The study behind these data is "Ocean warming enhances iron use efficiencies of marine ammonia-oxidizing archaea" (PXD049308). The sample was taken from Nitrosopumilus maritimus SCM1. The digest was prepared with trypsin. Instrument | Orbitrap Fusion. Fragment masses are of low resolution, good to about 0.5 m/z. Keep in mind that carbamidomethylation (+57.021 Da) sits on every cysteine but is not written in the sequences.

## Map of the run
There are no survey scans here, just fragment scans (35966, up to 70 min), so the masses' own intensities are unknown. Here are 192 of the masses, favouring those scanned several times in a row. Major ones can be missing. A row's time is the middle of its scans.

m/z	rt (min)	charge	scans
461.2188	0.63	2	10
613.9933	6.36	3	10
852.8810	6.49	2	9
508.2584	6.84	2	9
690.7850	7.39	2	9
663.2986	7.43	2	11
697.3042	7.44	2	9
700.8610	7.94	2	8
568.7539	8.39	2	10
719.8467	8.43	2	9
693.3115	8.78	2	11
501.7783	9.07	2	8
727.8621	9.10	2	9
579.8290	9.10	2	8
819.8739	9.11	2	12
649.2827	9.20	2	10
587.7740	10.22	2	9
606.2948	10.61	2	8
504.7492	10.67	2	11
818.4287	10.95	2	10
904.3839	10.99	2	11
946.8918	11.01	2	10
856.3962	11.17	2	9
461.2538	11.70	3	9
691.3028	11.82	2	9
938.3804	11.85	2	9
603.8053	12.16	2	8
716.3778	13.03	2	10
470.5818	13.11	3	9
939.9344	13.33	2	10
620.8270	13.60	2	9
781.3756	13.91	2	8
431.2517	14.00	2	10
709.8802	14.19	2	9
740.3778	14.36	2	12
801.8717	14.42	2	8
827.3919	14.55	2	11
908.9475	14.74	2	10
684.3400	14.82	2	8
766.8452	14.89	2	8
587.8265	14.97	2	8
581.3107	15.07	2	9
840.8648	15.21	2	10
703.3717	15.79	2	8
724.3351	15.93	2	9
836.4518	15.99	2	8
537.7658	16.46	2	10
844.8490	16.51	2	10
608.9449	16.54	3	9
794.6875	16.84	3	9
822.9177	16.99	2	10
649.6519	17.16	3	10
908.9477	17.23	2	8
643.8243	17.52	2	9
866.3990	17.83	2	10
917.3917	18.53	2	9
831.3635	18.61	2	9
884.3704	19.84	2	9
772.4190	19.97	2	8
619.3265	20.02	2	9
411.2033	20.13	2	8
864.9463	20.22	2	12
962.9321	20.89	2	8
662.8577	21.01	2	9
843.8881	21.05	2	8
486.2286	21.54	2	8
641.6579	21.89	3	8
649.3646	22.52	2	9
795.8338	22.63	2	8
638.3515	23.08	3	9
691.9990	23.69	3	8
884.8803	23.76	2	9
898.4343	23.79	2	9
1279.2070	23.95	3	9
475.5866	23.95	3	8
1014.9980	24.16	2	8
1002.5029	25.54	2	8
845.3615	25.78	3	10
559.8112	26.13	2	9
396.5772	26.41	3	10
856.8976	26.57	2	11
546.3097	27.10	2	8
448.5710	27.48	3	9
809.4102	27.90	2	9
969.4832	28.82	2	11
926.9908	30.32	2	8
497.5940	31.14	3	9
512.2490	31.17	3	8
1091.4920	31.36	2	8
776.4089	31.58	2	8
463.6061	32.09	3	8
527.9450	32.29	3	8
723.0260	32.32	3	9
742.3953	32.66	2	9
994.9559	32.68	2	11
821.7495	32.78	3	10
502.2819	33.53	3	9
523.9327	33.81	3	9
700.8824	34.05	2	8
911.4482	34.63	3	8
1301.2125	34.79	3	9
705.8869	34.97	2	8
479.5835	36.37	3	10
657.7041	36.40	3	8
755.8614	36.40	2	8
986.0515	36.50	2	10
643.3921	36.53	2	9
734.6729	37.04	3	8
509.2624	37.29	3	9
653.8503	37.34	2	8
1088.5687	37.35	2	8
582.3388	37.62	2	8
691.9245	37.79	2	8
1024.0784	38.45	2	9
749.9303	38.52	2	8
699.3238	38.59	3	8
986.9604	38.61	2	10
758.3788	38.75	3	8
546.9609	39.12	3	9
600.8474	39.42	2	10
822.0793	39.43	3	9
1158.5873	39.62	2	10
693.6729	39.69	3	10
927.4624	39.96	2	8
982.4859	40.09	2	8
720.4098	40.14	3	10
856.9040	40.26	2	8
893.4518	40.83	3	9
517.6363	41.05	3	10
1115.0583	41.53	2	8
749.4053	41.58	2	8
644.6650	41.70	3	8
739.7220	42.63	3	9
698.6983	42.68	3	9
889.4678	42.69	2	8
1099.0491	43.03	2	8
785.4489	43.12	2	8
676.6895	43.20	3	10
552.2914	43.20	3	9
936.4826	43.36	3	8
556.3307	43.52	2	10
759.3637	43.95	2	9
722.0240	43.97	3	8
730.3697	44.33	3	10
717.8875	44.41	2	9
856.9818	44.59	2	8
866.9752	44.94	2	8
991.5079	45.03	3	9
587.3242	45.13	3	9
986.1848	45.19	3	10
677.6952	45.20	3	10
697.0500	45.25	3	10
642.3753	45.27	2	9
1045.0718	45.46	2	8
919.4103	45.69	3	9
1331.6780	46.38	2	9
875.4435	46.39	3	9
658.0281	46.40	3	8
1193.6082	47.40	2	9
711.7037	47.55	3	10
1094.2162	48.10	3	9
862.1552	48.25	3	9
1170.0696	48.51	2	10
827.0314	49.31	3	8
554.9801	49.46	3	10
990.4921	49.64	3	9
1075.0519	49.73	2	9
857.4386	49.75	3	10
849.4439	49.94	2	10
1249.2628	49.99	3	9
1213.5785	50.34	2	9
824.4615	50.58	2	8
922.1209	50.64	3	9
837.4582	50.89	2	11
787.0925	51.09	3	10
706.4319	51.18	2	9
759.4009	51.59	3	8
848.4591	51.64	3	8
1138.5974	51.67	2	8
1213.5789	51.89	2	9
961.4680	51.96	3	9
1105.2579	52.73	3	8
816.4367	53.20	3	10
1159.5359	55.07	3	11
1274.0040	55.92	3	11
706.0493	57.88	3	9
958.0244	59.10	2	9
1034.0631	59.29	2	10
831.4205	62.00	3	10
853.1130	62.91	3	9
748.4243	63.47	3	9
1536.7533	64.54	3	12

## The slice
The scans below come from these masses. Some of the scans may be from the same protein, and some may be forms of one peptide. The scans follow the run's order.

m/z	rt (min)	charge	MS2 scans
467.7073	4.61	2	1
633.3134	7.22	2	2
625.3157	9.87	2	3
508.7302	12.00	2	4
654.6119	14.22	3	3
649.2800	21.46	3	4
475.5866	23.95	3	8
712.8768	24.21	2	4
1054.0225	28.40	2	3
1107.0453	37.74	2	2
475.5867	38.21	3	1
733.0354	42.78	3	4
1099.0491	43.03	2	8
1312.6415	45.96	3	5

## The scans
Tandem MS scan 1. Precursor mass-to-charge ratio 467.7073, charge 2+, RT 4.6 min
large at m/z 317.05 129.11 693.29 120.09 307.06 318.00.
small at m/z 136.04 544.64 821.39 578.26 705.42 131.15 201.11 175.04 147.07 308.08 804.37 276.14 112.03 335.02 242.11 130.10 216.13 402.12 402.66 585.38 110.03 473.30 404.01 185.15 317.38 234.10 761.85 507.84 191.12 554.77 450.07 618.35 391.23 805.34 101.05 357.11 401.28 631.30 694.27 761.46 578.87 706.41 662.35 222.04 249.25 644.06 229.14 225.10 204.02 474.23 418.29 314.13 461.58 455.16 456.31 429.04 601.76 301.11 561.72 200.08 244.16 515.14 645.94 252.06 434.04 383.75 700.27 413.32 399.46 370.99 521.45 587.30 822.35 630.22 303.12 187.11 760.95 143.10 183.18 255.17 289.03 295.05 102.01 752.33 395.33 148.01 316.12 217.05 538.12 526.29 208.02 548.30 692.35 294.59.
Peak annotations:
175.04: y1 +R
418.29: y3 +NE
578.26: y4 +C
693.29: y5 +D
821.39: y6 +Q
242.11: b2 +LQ
357.11: b3 +D
631.30: b5 +CN
804.37: y6-NH3
225.10: b2-NH3
694.27: y5 isotope
805.34: y6-NH3 isotope
822.35: y6 isotope
Top hit: LQDCNER - 90%
Source protein: Secreted periplasmic Zn-dependent protease (Nmar_1638, A9A1L9)

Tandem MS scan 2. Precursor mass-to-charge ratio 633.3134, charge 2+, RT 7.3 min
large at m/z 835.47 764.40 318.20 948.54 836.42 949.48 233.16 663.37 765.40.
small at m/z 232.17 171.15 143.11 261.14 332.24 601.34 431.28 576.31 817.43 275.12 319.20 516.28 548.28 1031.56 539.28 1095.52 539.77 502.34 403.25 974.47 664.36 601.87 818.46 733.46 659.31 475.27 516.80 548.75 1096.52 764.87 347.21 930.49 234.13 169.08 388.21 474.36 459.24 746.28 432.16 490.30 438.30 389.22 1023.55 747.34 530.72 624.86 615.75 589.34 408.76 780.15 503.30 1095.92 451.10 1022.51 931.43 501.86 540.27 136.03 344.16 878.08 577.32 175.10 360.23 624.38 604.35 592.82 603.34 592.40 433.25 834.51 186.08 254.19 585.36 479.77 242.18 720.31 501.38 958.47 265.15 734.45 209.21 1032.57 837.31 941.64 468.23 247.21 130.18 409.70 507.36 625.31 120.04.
Peak annotations:
175.10: y1 +R
232.17: y2 +G
347.21: y3 +D
475.27: y4 +Q
576.31: y5 +T
663.37: y6 +S
332.24: y6++
764.40: y7 +T
835.47: y8 +A
948.54: y9 +I
1095.52: y10 +M[Oxidation]
171.15: b2 +AV
318.20: b3 +M[Oxidation]
431.28: b4 +I
502.34: b5 +A
603.34: b6 +T
817.43: y8-H2O
930.49: y9-H2O
585.36: b6-H2O
143.11: a2
403.25: a4
474.36: a5
432.16: b4 isotope
577.32: y5 isotope
664.36: y6 isotope
836.42: y8 isotope
949.48: y9 isotope
Top hit: AVM[Oxidation]IATSTQDGR - 99%
Source protein: Secreted periplasmic Zn-dependent protease (Nmar_1638, A9A1L9)

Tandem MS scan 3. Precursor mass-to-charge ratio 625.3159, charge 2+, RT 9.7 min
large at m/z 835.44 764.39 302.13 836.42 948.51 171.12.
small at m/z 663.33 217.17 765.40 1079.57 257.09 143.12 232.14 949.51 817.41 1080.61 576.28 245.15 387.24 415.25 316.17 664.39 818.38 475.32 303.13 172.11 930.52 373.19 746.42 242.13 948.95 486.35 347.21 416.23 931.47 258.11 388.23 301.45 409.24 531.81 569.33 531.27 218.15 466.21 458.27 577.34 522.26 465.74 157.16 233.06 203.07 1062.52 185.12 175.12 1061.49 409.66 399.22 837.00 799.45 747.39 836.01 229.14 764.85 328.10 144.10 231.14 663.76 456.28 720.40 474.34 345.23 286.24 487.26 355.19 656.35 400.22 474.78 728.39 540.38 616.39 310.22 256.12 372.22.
Relative to scan 2, this peptide measures about 15.99 Da lighter. The peaks in common include scan 2's y2, y3, y4, y5, y6, y7, y8 and y9. Shifted by that mass: scan 2's b3 to 302.13, b4 to 415.25, b5 to 486.35, y10 to 1079.57.
Peak annotations:
232.14: y2 +GR
347.21: y3 +D
475.32: y4 +Q
576.28: y5 +T
663.33: y6 +S
764.39: y7 +T
835.44: y8 +A
948.51: y9 +I
1079.57: y10 +M
171.12: b2 +AV
302.13: b3 +M
415.25: b4 +I
486.35: b5 +A
746.42: y7-H2O
817.41: y8-H2O
409.24: y8-H2O++
930.52: y9-H2O
531.27: y10-H2O++
569.33: b6-H2O
143.12: a2
387.24: a4
416.23: b4 isotope
487.26: b5 isotope
577.34: y5 isotope
1080.61: y10 isotope
Top hit: AVMIATSTQDGR - 99%
Source protein: Secreted periplasmic Zn-dependent protease (Nmar_1638, A9A1L9)

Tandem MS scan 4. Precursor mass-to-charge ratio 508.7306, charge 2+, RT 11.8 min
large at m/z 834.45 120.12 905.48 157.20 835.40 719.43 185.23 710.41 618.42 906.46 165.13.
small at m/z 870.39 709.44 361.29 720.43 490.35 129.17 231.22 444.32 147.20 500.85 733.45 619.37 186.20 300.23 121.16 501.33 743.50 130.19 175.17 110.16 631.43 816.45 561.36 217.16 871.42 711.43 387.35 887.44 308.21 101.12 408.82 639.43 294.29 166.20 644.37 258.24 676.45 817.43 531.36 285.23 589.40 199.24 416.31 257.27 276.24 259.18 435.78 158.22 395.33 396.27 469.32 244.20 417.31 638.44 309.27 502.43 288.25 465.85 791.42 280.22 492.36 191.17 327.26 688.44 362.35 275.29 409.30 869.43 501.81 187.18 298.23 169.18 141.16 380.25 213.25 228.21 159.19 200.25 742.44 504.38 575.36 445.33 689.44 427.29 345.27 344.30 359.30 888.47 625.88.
Peak annotations:
147.20: y1 +K
294.29: y2 +F
395.33: y3 +T
638.44: y5 +NE
709.44: y6 +A
869.43: y7 +C
308.21: b2 +FC
870.39: b7
129.17: y1-H2O
276.24: y2-H2O
361.29: b3-H2O
280.22: a2
362.35: b3-H2O isotope
871.42: b7 isotope
Top hit: FCANETFK - 90%
Source protein: Secreted periplasmic Zn-dependent protease (Nmar_1638, A9A1L9)

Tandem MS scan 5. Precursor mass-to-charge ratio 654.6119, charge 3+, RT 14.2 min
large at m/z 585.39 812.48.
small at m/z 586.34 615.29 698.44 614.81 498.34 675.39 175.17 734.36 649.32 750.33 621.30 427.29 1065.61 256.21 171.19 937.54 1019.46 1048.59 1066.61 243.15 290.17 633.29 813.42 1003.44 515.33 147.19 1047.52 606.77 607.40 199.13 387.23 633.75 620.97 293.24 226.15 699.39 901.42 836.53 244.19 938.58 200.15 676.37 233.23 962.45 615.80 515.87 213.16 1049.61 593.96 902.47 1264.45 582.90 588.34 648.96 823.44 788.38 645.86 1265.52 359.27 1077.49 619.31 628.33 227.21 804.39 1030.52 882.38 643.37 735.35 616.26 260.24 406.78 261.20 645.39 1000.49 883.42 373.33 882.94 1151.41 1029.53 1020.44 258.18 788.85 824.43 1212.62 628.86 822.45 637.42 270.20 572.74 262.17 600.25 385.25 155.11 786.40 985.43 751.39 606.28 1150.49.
Peak annotations:
175.17: y1 +R
290.17: y2 +D
427.29: y3 +H
498.34: y4 +A
585.39: y5 +S
293.24: y5++
698.44: y6 +I
812.48: y7 +N
406.78: y7++
1000.49: y9 +GM
1212.62: y11 +PD
606.77: y11++
788.38: y14++ +TM[Oxidation]D
882.38: y16++ +GM
621.30: y17+++ +P
199.13: b2 +TP
256.21: b3 +G
387.23: b4 +M
750.33: b7 +TM[Oxidation]D
962.45: b9 +PD
1019.46: b10 +G
1150.49: b11 +M
1264.45: b12 +N
171.19: a2
359.27: a4
586.34: y5 isotope
699.39: y6 isotope
751.39: b7 isotope
813.42: y7 isotope
1020.44: b10 isotope
1265.52: b12 isotope
Top hit: TPGMTM[Oxidation]DPDGMNISAHDR - 75% or TPGMTMDPDGM[Oxidation]NISAHDR - 15% or TPGM[Oxidation]TMDPDGMNISAHDR - 5%
Source protein: Secreted periplasmic Zn-dependent protease (Nmar_1638, A9A1L9)

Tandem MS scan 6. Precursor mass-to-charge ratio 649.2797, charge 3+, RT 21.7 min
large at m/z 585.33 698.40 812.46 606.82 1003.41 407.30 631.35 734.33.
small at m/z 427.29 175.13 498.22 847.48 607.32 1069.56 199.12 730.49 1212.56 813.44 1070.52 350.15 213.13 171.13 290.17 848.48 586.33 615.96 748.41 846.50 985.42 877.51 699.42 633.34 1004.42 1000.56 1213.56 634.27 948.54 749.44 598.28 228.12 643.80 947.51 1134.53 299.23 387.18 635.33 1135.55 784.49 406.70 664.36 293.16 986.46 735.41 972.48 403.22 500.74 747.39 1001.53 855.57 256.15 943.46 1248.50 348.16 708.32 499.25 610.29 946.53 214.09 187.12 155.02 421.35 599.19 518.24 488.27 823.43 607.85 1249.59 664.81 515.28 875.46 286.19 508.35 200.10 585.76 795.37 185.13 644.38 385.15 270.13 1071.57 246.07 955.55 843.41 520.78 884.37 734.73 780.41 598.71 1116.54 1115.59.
Peak annotations:
175.13: y1 +R
290.17: y2 +D
427.29: y3 +H
498.22: y4 +A
585.33: y5 +S
293.16: y5++
698.40: y6 +I
812.46: y7 +N
406.70: y7++
943.46: y8 +M
1000.56: y9 +G
500.74: y9++
1115.59: y10 +D
1212.56: y11 +P
606.82: y11++
664.36: y12++ +D
780.41: y14++ +TM
199.12: b2 +TP
256.15: b3 +G
387.18: b4 +M
488.27: b5 +T
734.33: b7 +MD
946.53: b9 +PD
1003.41: b10 +G
1134.53: b11 +M
1248.50: b12 +N
795.37: y7-NH3
985.42: b10-H2O
1116.54: b11-H2O
877.51: b17-H2O++
171.13: a2
228.12: a3
615.96: b12-H2O++ or y17+++
499.25: y4 isotope
699.42: y6 isotope
813.44: y7 isotope
986.46: b10-H2O isotope
1001.53: y9 isotope
1004.42: b10 isotope
1213.56: y11 isotope
1249.59: b12 isotope
Top hit: TPGMTMDPDGMNISAHDR - 99%
Source protein: Secreted periplasmic Zn-dependent protease (Nmar_1638, A9A1L9)

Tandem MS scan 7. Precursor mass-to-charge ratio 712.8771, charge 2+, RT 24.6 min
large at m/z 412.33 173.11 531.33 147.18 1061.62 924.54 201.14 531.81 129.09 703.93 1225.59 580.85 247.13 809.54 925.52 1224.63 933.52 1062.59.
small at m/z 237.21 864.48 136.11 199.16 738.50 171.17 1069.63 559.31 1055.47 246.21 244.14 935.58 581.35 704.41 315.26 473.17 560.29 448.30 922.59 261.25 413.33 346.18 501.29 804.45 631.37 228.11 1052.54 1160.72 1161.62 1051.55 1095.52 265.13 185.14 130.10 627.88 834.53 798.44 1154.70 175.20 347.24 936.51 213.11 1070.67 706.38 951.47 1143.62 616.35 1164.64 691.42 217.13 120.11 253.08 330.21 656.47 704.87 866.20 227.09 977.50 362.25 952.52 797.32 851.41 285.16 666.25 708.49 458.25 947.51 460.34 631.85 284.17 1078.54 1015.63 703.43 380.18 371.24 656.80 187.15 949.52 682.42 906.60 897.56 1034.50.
Peak annotations:
147.18: y1 +K
246.21: y2 +V
347.24: y3 +T
448.30: y4 +T
708.49: y6 +FL
809.54: y7 +T
924.54: y8 +D
1061.62: y9 +H
531.33: y9++
1160.72: y10 +V
580.85: y10++
265.13: b2 +YT
501.29: b4 +VH
616.35: b5 +D
864.48: b7 +TF
977.50: b8 +L
1078.54: b9 +T
129.09: y1-H2O
330.21: y3-NH3
691.42: y6-NH3
906.60: y8-H2O
1143.62: y10-NH3
247.13: b2-H2O
346.18: b3-H2O
237.21: a2
703.93: prec-H2O++
120.11: Imm-F
925.52: y8 isotope
1062.59: y9 isotope
Top hit: YTVHDTFLTTVK - 99%
Source protein: Secreted periplasmic Zn-dependent protease (Nmar_1638, A9A1L9)

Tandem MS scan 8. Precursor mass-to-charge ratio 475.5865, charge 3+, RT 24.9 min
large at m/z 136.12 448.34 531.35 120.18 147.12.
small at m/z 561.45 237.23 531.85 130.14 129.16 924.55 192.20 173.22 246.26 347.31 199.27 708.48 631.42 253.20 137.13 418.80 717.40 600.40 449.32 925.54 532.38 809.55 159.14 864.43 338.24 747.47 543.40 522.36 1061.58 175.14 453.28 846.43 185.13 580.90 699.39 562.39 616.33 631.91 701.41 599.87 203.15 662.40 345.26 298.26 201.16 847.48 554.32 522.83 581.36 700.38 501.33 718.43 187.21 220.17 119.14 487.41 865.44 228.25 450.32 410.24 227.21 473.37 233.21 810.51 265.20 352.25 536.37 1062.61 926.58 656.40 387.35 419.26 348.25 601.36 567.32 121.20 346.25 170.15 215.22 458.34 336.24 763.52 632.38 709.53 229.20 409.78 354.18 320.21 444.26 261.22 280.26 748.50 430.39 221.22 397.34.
Same neutral mass as scan 7, in a different charge state and at about the same time. Recurring here: that scan's y3, y4, y6, y7, y8, y9, y9++ and y10++.
Peak annotations:
147.12: y1 +K
246.26: y2 +V
347.31: y3 +T
448.34: y4 +T
561.45: y5 +L
708.48: y6 +F
809.55: y7 +T
924.55: y8 +D
1061.58: y9 +H
531.35: y9++
580.90: y10++ +V
631.42: y11++ +T
265.20: b2 +YT
501.33: b4 +VH
616.33: b5 +D
717.40: b6 +T
864.43: b7 +F
129.16: y1-H2O
130.14: y1-NH3
228.25: y2-H2O
543.40: y5-H2O
699.39: b6-H2O
846.43: b7-H2O
237.23: a2
336.24: a3
120.18: Imm-F
136.12: Imm-Y
449.32: y4 isotope
562.39: y5 isotope
709.53: y6 isotope
718.43: b6 isotope
810.51: y7 isotope
865.44: b7 isotope
925.54: y8 isotope
1062.61: y9 isotope
Top hit: YTVHDTFLTTVK - 99%
Source protein: Secreted periplasmic Zn-dependent protease (Nmar_1638, A9A1L9)

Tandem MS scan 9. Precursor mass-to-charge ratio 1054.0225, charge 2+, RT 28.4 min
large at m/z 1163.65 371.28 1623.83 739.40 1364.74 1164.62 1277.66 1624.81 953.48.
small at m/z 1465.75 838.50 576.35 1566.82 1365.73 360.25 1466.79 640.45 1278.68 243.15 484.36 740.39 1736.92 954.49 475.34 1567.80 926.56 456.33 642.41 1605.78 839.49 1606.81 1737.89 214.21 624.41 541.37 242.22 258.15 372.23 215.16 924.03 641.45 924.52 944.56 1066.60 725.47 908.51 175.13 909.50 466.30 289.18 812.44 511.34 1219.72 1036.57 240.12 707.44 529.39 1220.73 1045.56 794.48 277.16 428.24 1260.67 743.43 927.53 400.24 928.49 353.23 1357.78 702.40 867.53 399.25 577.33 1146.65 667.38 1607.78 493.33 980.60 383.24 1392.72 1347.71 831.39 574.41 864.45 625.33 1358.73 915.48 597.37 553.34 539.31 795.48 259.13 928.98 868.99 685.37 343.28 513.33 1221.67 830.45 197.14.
Peak annotations:
175.13: y1 +R
289.18: y2 +N
360.25: y3 +A
475.34: y4 +D
576.35: y5 +T
739.40: y6 +Y
838.50: y7 +V
953.48: y8 +D
1066.60: y9 +I
1163.65: y10 +P
1277.66: y11 +N
1364.74: y12 +S
1465.75: y13 +T
1566.82: y14 +T
1623.83: y15 +G
1736.92: y16 +I
868.99: y16++
243.15: b2 +IE
371.28: b3 +Q
484.36: b4 +I
541.37: b5 +G
642.41: b6 +T
743.43: b7 +T
830.45: b8 +S
944.56: b9 +N
1146.65: y10-NH3
1260.67: y11-NH3
1347.71: y12-NH3
1605.78: y15-H2O
353.23: b3-H2O
466.30: b4-H2O
624.41: b6-H2O
725.47: b7-H2O
926.56: b9-H2O
456.33: a4
513.33: a5
372.23: b3 isotope
577.33: y5 isotope
740.39: y6 isotope
839.49: y7 isotope
954.49: y8 isotope
1164.62: y10 isotope
1278.68: y11 isotope
1365.73: y12 isotope
1466.79: y13 isotope
1567.80: y14 isotope
1624.81: y15 isotope
1737.89: y16 isotope
Top hit: IEQIGTTSNPIDVYTDANR - 99%
Source protein: Secreted periplasmic Zn-dependent protease (Nmar_1638, A9A1L9)

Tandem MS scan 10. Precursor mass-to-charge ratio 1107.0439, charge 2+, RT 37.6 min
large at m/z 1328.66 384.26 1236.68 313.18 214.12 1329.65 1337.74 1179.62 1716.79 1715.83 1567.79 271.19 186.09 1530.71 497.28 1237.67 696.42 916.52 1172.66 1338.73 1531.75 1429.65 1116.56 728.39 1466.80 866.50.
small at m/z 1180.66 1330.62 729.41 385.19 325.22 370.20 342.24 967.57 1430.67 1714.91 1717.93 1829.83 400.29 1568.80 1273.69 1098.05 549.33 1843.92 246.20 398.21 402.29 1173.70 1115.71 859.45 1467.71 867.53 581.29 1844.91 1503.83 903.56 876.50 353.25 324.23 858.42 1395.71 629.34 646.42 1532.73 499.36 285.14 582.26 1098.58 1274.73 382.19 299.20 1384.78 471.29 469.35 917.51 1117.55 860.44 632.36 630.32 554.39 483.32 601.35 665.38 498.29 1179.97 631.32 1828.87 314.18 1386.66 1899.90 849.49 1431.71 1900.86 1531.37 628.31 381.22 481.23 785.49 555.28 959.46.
Peak annotations:
246.20: y2 +VK
402.29: y4 +GV
549.33: y5 +M[Oxidation]
696.42: y6 +F
866.50: y8 +GI
967.57: y9 +T
1179.62: y11 +PD
1236.68: y12 +G
1337.74: y13 +T
1466.80: y14 +E
1567.79: y15 +T
1714.91: y16 +F
1843.92: y17 +E
214.12: b2 +VN
271.19: b3 +G
370.20: b4 +V
499.36: b5 +E
646.42: b6 +F
876.50: b8 +TE
384.26: y4-H2O
849.49: y8-NH3
353.25: b4-NH3
481.23: b5-H2O
628.31: b6-H2O
629.34: b6-NH3
858.42: b8-H2O
859.45: b8-NH3
959.46: b9-H2O
1386.66: b14-H2O
186.09: a2
342.24: a4
471.29: a5
1098.05: prec-H2O++
385.19: y4-H2O isotope
867.53: y8 isotope
1237.67: y12 isotope
1338.73: y13 isotope
1467.71: y14 isotope
1568.80: y15 isotope
1844.91: y17 isotope
Top hit: VNGVEFTETGPDTGIFM[Oxidation]GVVK - 99%
Source protein: Secreted periplasmic Zn-dependent protease (Nmar_1638, A9A1L9)

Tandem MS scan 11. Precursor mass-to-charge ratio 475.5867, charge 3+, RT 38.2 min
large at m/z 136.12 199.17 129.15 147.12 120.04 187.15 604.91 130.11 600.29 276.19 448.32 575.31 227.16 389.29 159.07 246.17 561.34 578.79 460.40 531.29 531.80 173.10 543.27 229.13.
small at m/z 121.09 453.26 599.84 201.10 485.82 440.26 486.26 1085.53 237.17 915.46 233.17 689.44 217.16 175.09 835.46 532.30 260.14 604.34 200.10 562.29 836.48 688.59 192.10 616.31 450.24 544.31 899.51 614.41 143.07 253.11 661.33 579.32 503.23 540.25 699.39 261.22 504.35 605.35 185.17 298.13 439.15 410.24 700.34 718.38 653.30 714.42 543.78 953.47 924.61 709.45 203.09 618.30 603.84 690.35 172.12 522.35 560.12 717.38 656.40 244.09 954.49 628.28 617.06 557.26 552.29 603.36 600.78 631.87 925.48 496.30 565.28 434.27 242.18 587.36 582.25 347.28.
The same precursor as scan 8, but 13 min later. Shared peaks include that scan's b5, b6, y1, y2, y3, y4, y5 and y8.
Peak annotations:
147.12: y1 +K
246.17: y2 +V
347.28: y3 +T
448.32: y4 +T
561.34: y5 +L
924.61: y8 +DTF
616.31: b5
717.38: b6 +T
129.15: y1-H2O
237.17: a2
120.04: Imm-F
136.12: Imm-Y
Top hit: YTVHDTFLTTVK - 99%
Source protein: Secreted periplasmic Zn-dependent protease (Nmar_1638, A9A1L9)

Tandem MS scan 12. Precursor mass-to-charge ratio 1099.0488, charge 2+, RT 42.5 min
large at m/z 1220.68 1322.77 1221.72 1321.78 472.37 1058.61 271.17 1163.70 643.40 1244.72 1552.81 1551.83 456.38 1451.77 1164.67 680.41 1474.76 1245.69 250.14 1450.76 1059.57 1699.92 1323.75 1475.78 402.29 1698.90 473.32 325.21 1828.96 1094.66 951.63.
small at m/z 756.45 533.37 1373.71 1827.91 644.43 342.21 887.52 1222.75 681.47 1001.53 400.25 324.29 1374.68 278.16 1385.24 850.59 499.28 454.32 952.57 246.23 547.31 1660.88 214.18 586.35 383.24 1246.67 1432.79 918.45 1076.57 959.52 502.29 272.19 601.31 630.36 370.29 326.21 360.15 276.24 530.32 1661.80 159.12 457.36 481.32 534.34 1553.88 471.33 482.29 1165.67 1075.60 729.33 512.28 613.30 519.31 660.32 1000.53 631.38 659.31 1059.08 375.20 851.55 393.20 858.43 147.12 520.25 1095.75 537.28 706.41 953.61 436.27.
Relative to scan 10, the neutral mass is about 15.99 Da lighter. Recurring here: that scan's b2, b3, b4, b5, y2 and y4. Shifted by that mass: scan 10's y5 to 533.37, y6 to 680.41, y8 to 850.59, y9 to 951.63, y11 to 1163.70.
Peak annotations:
147.12: y1 +K
246.23: y2 +V
402.29: y4 +GV
533.37: y5 +M
680.41: y6 +F
850.59: y8 +GI
951.63: y9 +T
1163.70: y11 +PD
1220.68: y12 +G
1321.78: y13 +T
1450.76: y14 +E
1551.83: y15 +T
1698.90: y16 +F
1827.91: y17 +E
214.18: b2 +VN
271.17: b3 +G
370.29: b4 +V
499.28: b5 +E
1432.79: y14-H2O
481.32: b5-H2O
729.33: b7-H2O
858.43: b8-H2O
959.52: b9-H2O
342.21: a4
471.33: a5
681.47: y6 isotope
851.55: y8 isotope
952.57: y9 isotope
1164.67: y11 isotope
1221.72: y12 isotope
1322.77: y13 isotope
1552.81: y15 isotope
1699.92: y16 isotope
1828.96: y17 isotope
Top hit: VNGVEFTETGPDTGIFMGVVK - 99%
Source protein: Secreted periplasmic Zn-dependent protease (Nmar_1638, A9A1L9)

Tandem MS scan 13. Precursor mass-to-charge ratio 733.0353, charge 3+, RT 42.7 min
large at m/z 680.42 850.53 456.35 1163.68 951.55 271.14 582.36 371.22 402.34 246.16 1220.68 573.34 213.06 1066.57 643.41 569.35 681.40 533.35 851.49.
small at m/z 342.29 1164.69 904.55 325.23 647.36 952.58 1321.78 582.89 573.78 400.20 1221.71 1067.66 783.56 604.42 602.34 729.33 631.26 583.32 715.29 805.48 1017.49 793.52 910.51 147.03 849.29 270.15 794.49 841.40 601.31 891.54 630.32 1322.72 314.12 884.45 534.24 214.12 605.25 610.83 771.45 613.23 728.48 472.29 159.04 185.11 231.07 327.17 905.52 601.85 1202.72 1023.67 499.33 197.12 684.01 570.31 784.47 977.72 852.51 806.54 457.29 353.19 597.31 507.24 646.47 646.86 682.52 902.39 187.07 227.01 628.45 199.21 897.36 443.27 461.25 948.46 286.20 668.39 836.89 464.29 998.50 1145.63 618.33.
Same neutral mass as scan 12, at another charge and at about the same time. Recurring here: that scan's y4, y5, y6, y8, y9, y11, y12 and y13.
Peak annotations:
147.03: y1 +K
246.16: y2 +V
402.34: y4 +GV
533.35: y5 +M
680.42: y6 +F
793.52: y7 +I
850.53: y8 +G
951.55: y9 +T
1066.57: y10 +D
1163.68: y11 +P
582.36: y11++
1220.68: y12 +G
610.83: y12++
1321.78: y13 +T
271.14: b3 +VNG
499.33: b5 +VE
573.34: y11-H2O++
197.12: b2-NH3
353.19: b4-NH3
342.29: a4
618.33: a6
681.40: y6 isotope
851.49: y8 isotope
952.58: y9 isotope
1067.66: y10 isotope
1164.69: y11 isotope
1221.71: y12 isotope
1322.72: y13 isotope
Top hit: VNGVEFTETGPDTGIFMGVVK - 99%
Source protein: Secreted periplasmic Zn-dependent protease (Nmar_1638, A9A1L9)

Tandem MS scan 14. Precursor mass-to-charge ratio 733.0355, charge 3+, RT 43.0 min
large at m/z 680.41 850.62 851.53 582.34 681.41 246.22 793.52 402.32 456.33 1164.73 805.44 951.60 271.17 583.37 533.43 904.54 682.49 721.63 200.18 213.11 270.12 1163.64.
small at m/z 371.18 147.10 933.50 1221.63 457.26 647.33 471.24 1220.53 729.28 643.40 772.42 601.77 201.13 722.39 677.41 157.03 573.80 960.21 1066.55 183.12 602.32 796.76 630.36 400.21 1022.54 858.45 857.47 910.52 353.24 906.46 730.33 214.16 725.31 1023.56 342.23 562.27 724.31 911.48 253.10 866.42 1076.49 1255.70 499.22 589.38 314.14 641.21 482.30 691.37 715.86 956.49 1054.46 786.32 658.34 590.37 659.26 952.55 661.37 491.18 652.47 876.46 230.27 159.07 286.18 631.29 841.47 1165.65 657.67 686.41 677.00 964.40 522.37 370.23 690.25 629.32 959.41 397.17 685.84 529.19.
Same precursor as scan 13 and at about the same time. Shared peaks include that scan's y5, y6, y7, y8, y9, y10, y11 and y11++.
Peak annotations:
147.10: y1 +K
246.22: y2 +V
402.32: y4 +GV
533.43: y5 +M
680.41: y6 +F
793.52: y7 +I
850.62: y8 +G
951.60: y9 +T
1066.55: y10 +D
1163.64: y11 +P
582.34: y11++
661.37: y13++ +TG
271.17: b3 +VNG
370.23: b4 +V
499.22: b5 +E
876.46: b8 +FTE
353.24: b4-NH3
482.30: b5-NH3
629.32: b6-NH3
858.45: b8-H2O
342.23: a4
681.41: y6 isotope
952.55: y9 isotope
Top hit: VNGVEFTETGPDTGIFMGVVK - 99%
Source protein: Secreted periplasmic Zn-dependent protease (Nmar_1638, A9A1L9)

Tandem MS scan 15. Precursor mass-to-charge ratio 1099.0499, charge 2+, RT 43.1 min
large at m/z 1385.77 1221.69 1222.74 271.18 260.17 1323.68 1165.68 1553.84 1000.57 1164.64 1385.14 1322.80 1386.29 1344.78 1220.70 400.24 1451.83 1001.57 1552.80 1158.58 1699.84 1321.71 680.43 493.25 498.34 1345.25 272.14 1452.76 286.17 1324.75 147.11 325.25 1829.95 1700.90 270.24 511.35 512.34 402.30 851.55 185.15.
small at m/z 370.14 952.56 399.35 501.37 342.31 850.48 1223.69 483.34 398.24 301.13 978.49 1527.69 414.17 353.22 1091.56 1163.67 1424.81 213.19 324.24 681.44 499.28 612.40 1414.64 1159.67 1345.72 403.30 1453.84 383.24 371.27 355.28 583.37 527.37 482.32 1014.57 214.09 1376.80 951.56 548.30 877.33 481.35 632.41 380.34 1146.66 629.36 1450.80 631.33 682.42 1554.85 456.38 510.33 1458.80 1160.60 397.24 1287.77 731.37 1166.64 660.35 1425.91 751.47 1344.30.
Same neutral mass as scan 14, in a different charge state and at about the same time. The peaks in common include that scan's b3, b4, y1, y4, y6, y8, y9 and y11.
Peak annotations:
147.11: y1 +K
402.30: y4 +GVV
680.43: y6 +FM
850.48: y8 +GI
951.56: y9 +T
1163.67: y11 +PD
1220.70: y12 +G
1321.71: y13 +T
1450.80: y14 +E
271.18: b3 +VNG
370.14: b4 +V
1146.66: y11-NH3
353.22: b4-NH3
481.35: b5-H2O
482.32: b5-NH3
629.36: b6-NH3
342.31: a4
Top hit: VNGVEFTETGPDTGIFMGVVK - 90%
Source protein: Secreted periplasmic Zn-dependent protease (Nmar_1638, A9A1L9)

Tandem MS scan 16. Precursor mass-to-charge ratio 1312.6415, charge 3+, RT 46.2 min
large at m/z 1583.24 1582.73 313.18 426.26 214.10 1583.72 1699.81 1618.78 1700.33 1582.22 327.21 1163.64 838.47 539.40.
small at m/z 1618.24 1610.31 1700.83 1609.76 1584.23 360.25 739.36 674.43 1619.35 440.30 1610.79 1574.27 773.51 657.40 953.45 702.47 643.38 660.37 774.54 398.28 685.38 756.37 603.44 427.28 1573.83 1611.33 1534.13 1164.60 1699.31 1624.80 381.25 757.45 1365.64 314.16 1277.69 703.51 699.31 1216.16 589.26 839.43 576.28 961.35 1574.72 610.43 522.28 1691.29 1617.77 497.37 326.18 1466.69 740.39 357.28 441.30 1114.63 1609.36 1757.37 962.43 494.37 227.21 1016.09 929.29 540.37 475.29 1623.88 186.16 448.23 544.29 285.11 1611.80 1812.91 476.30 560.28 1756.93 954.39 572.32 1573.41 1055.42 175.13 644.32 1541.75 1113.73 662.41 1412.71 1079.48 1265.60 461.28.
Relative to scan 9, this peptide measures about 1828.87 Da heavier. Recurring here: that scan's y4, y5, y6, y7, y8, y10, y11 and y15.
Peak annotations:
175.13: y1 +R
360.25: y3 +AN
475.29: y4 +D
576.28: y5 +T
739.36: y6 +Y
838.47: y7 +V
953.45: y8 +D
1163.64: y10 +PI
1277.69: y11 +N
1623.88: y15
1534.13: y27++
1582.22: y28++ +P
1618.24: y29++ +A
1699.31: y30++ +Y
214.10: b2 +VN
313.18: b3 +V
426.26: b4 +L
539.40: b5 +I
702.47: b6 +Y
773.51: b7 +A
1113.73: b10 +PGW
1573.41: y28-H2O++
522.28: b5-NH3
685.38: b6-NH3
756.37: b7-NH3
186.16: a2
398.28: a4
674.43: a6
427.28: b4 isotope
540.37: b5 isotope
740.39: y6 isotope
839.43: y7 isotope
954.39: y8 isotope
1164.60: y10 isotope
Top hit: VNVLIYAPGWNEDDDKIEQIGTTSNPIDVYTDANR - 99%
Source protein: Secreted periplasmic Zn-dependent protease (Nmar_1638, A9A1L9)

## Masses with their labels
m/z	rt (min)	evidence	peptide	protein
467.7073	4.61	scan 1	LQDCNER	Secreted periplasmic Zn-dependent protease (A9A1L9)
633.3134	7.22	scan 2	AVM[Oxidation]IATSTQDGR	Secreted periplasmic Zn-dependent protease (A9A1L9)
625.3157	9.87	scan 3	AVMIATSTQDGR	Secreted periplasmic Zn-dependent protease (A9A1L9)
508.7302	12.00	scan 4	FCANETFK	Secreted periplasmic Zn-dependent protease (A9A1L9)
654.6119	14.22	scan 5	TPGMTM[Oxidation]DPDGMNISAHDR (site uncertain)	Secreted periplasmic Zn-dependent protease (A9A1L9)
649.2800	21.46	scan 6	TPGMTMDPDGMNISAHDR	Secreted periplasmic Zn-dependent protease (A9A1L9)
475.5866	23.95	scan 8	YTVHDTFLTTVK	Secreted periplasmic Zn-dependent protease (A9A1L9)
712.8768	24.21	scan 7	YTVHDTFLTTVK	Secreted periplasmic Zn-dependent protease (A9A1L9)
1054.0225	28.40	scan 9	IEQIGTTSNPIDVYTDANR	Secreted periplasmic Zn-dependent protease (A9A1L9)
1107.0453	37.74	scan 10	VNGVEFTETGPDTGIFM[Oxidation]GVVK	Secreted periplasmic Zn-dependent protease (A9A1L9)
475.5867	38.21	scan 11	YTVHDTFLTTVK	Secreted periplasmic Zn-dependent protease (A9A1L9)
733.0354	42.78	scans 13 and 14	VNGVEFTETGPDTGIFMGVVK	Secreted periplasmic Zn-dependent protease (A9A1L9)
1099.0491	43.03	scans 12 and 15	VNGVEFTETGPDTGIFMGVVK	Secreted periplasmic Zn-dependent protease (A9A1L9)
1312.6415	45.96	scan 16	VNVLIYAPGWNEDDDKIEQIGTTSNPIDVYTDANR	Secreted periplasmic Zn-dependent protease (A9A1L9)

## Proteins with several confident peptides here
- Scans 1, 2, 3, 4, 5, 6, 7, 8, 9, 10, 11, 12, 13, 14, 15 and 16: 8 peptides of Secreted periplasmic Zn-dependent protease (Nmar_1638, A9A1L9). These scans cover residues 65-79, 89-144 and 151-192 of its 623 residues.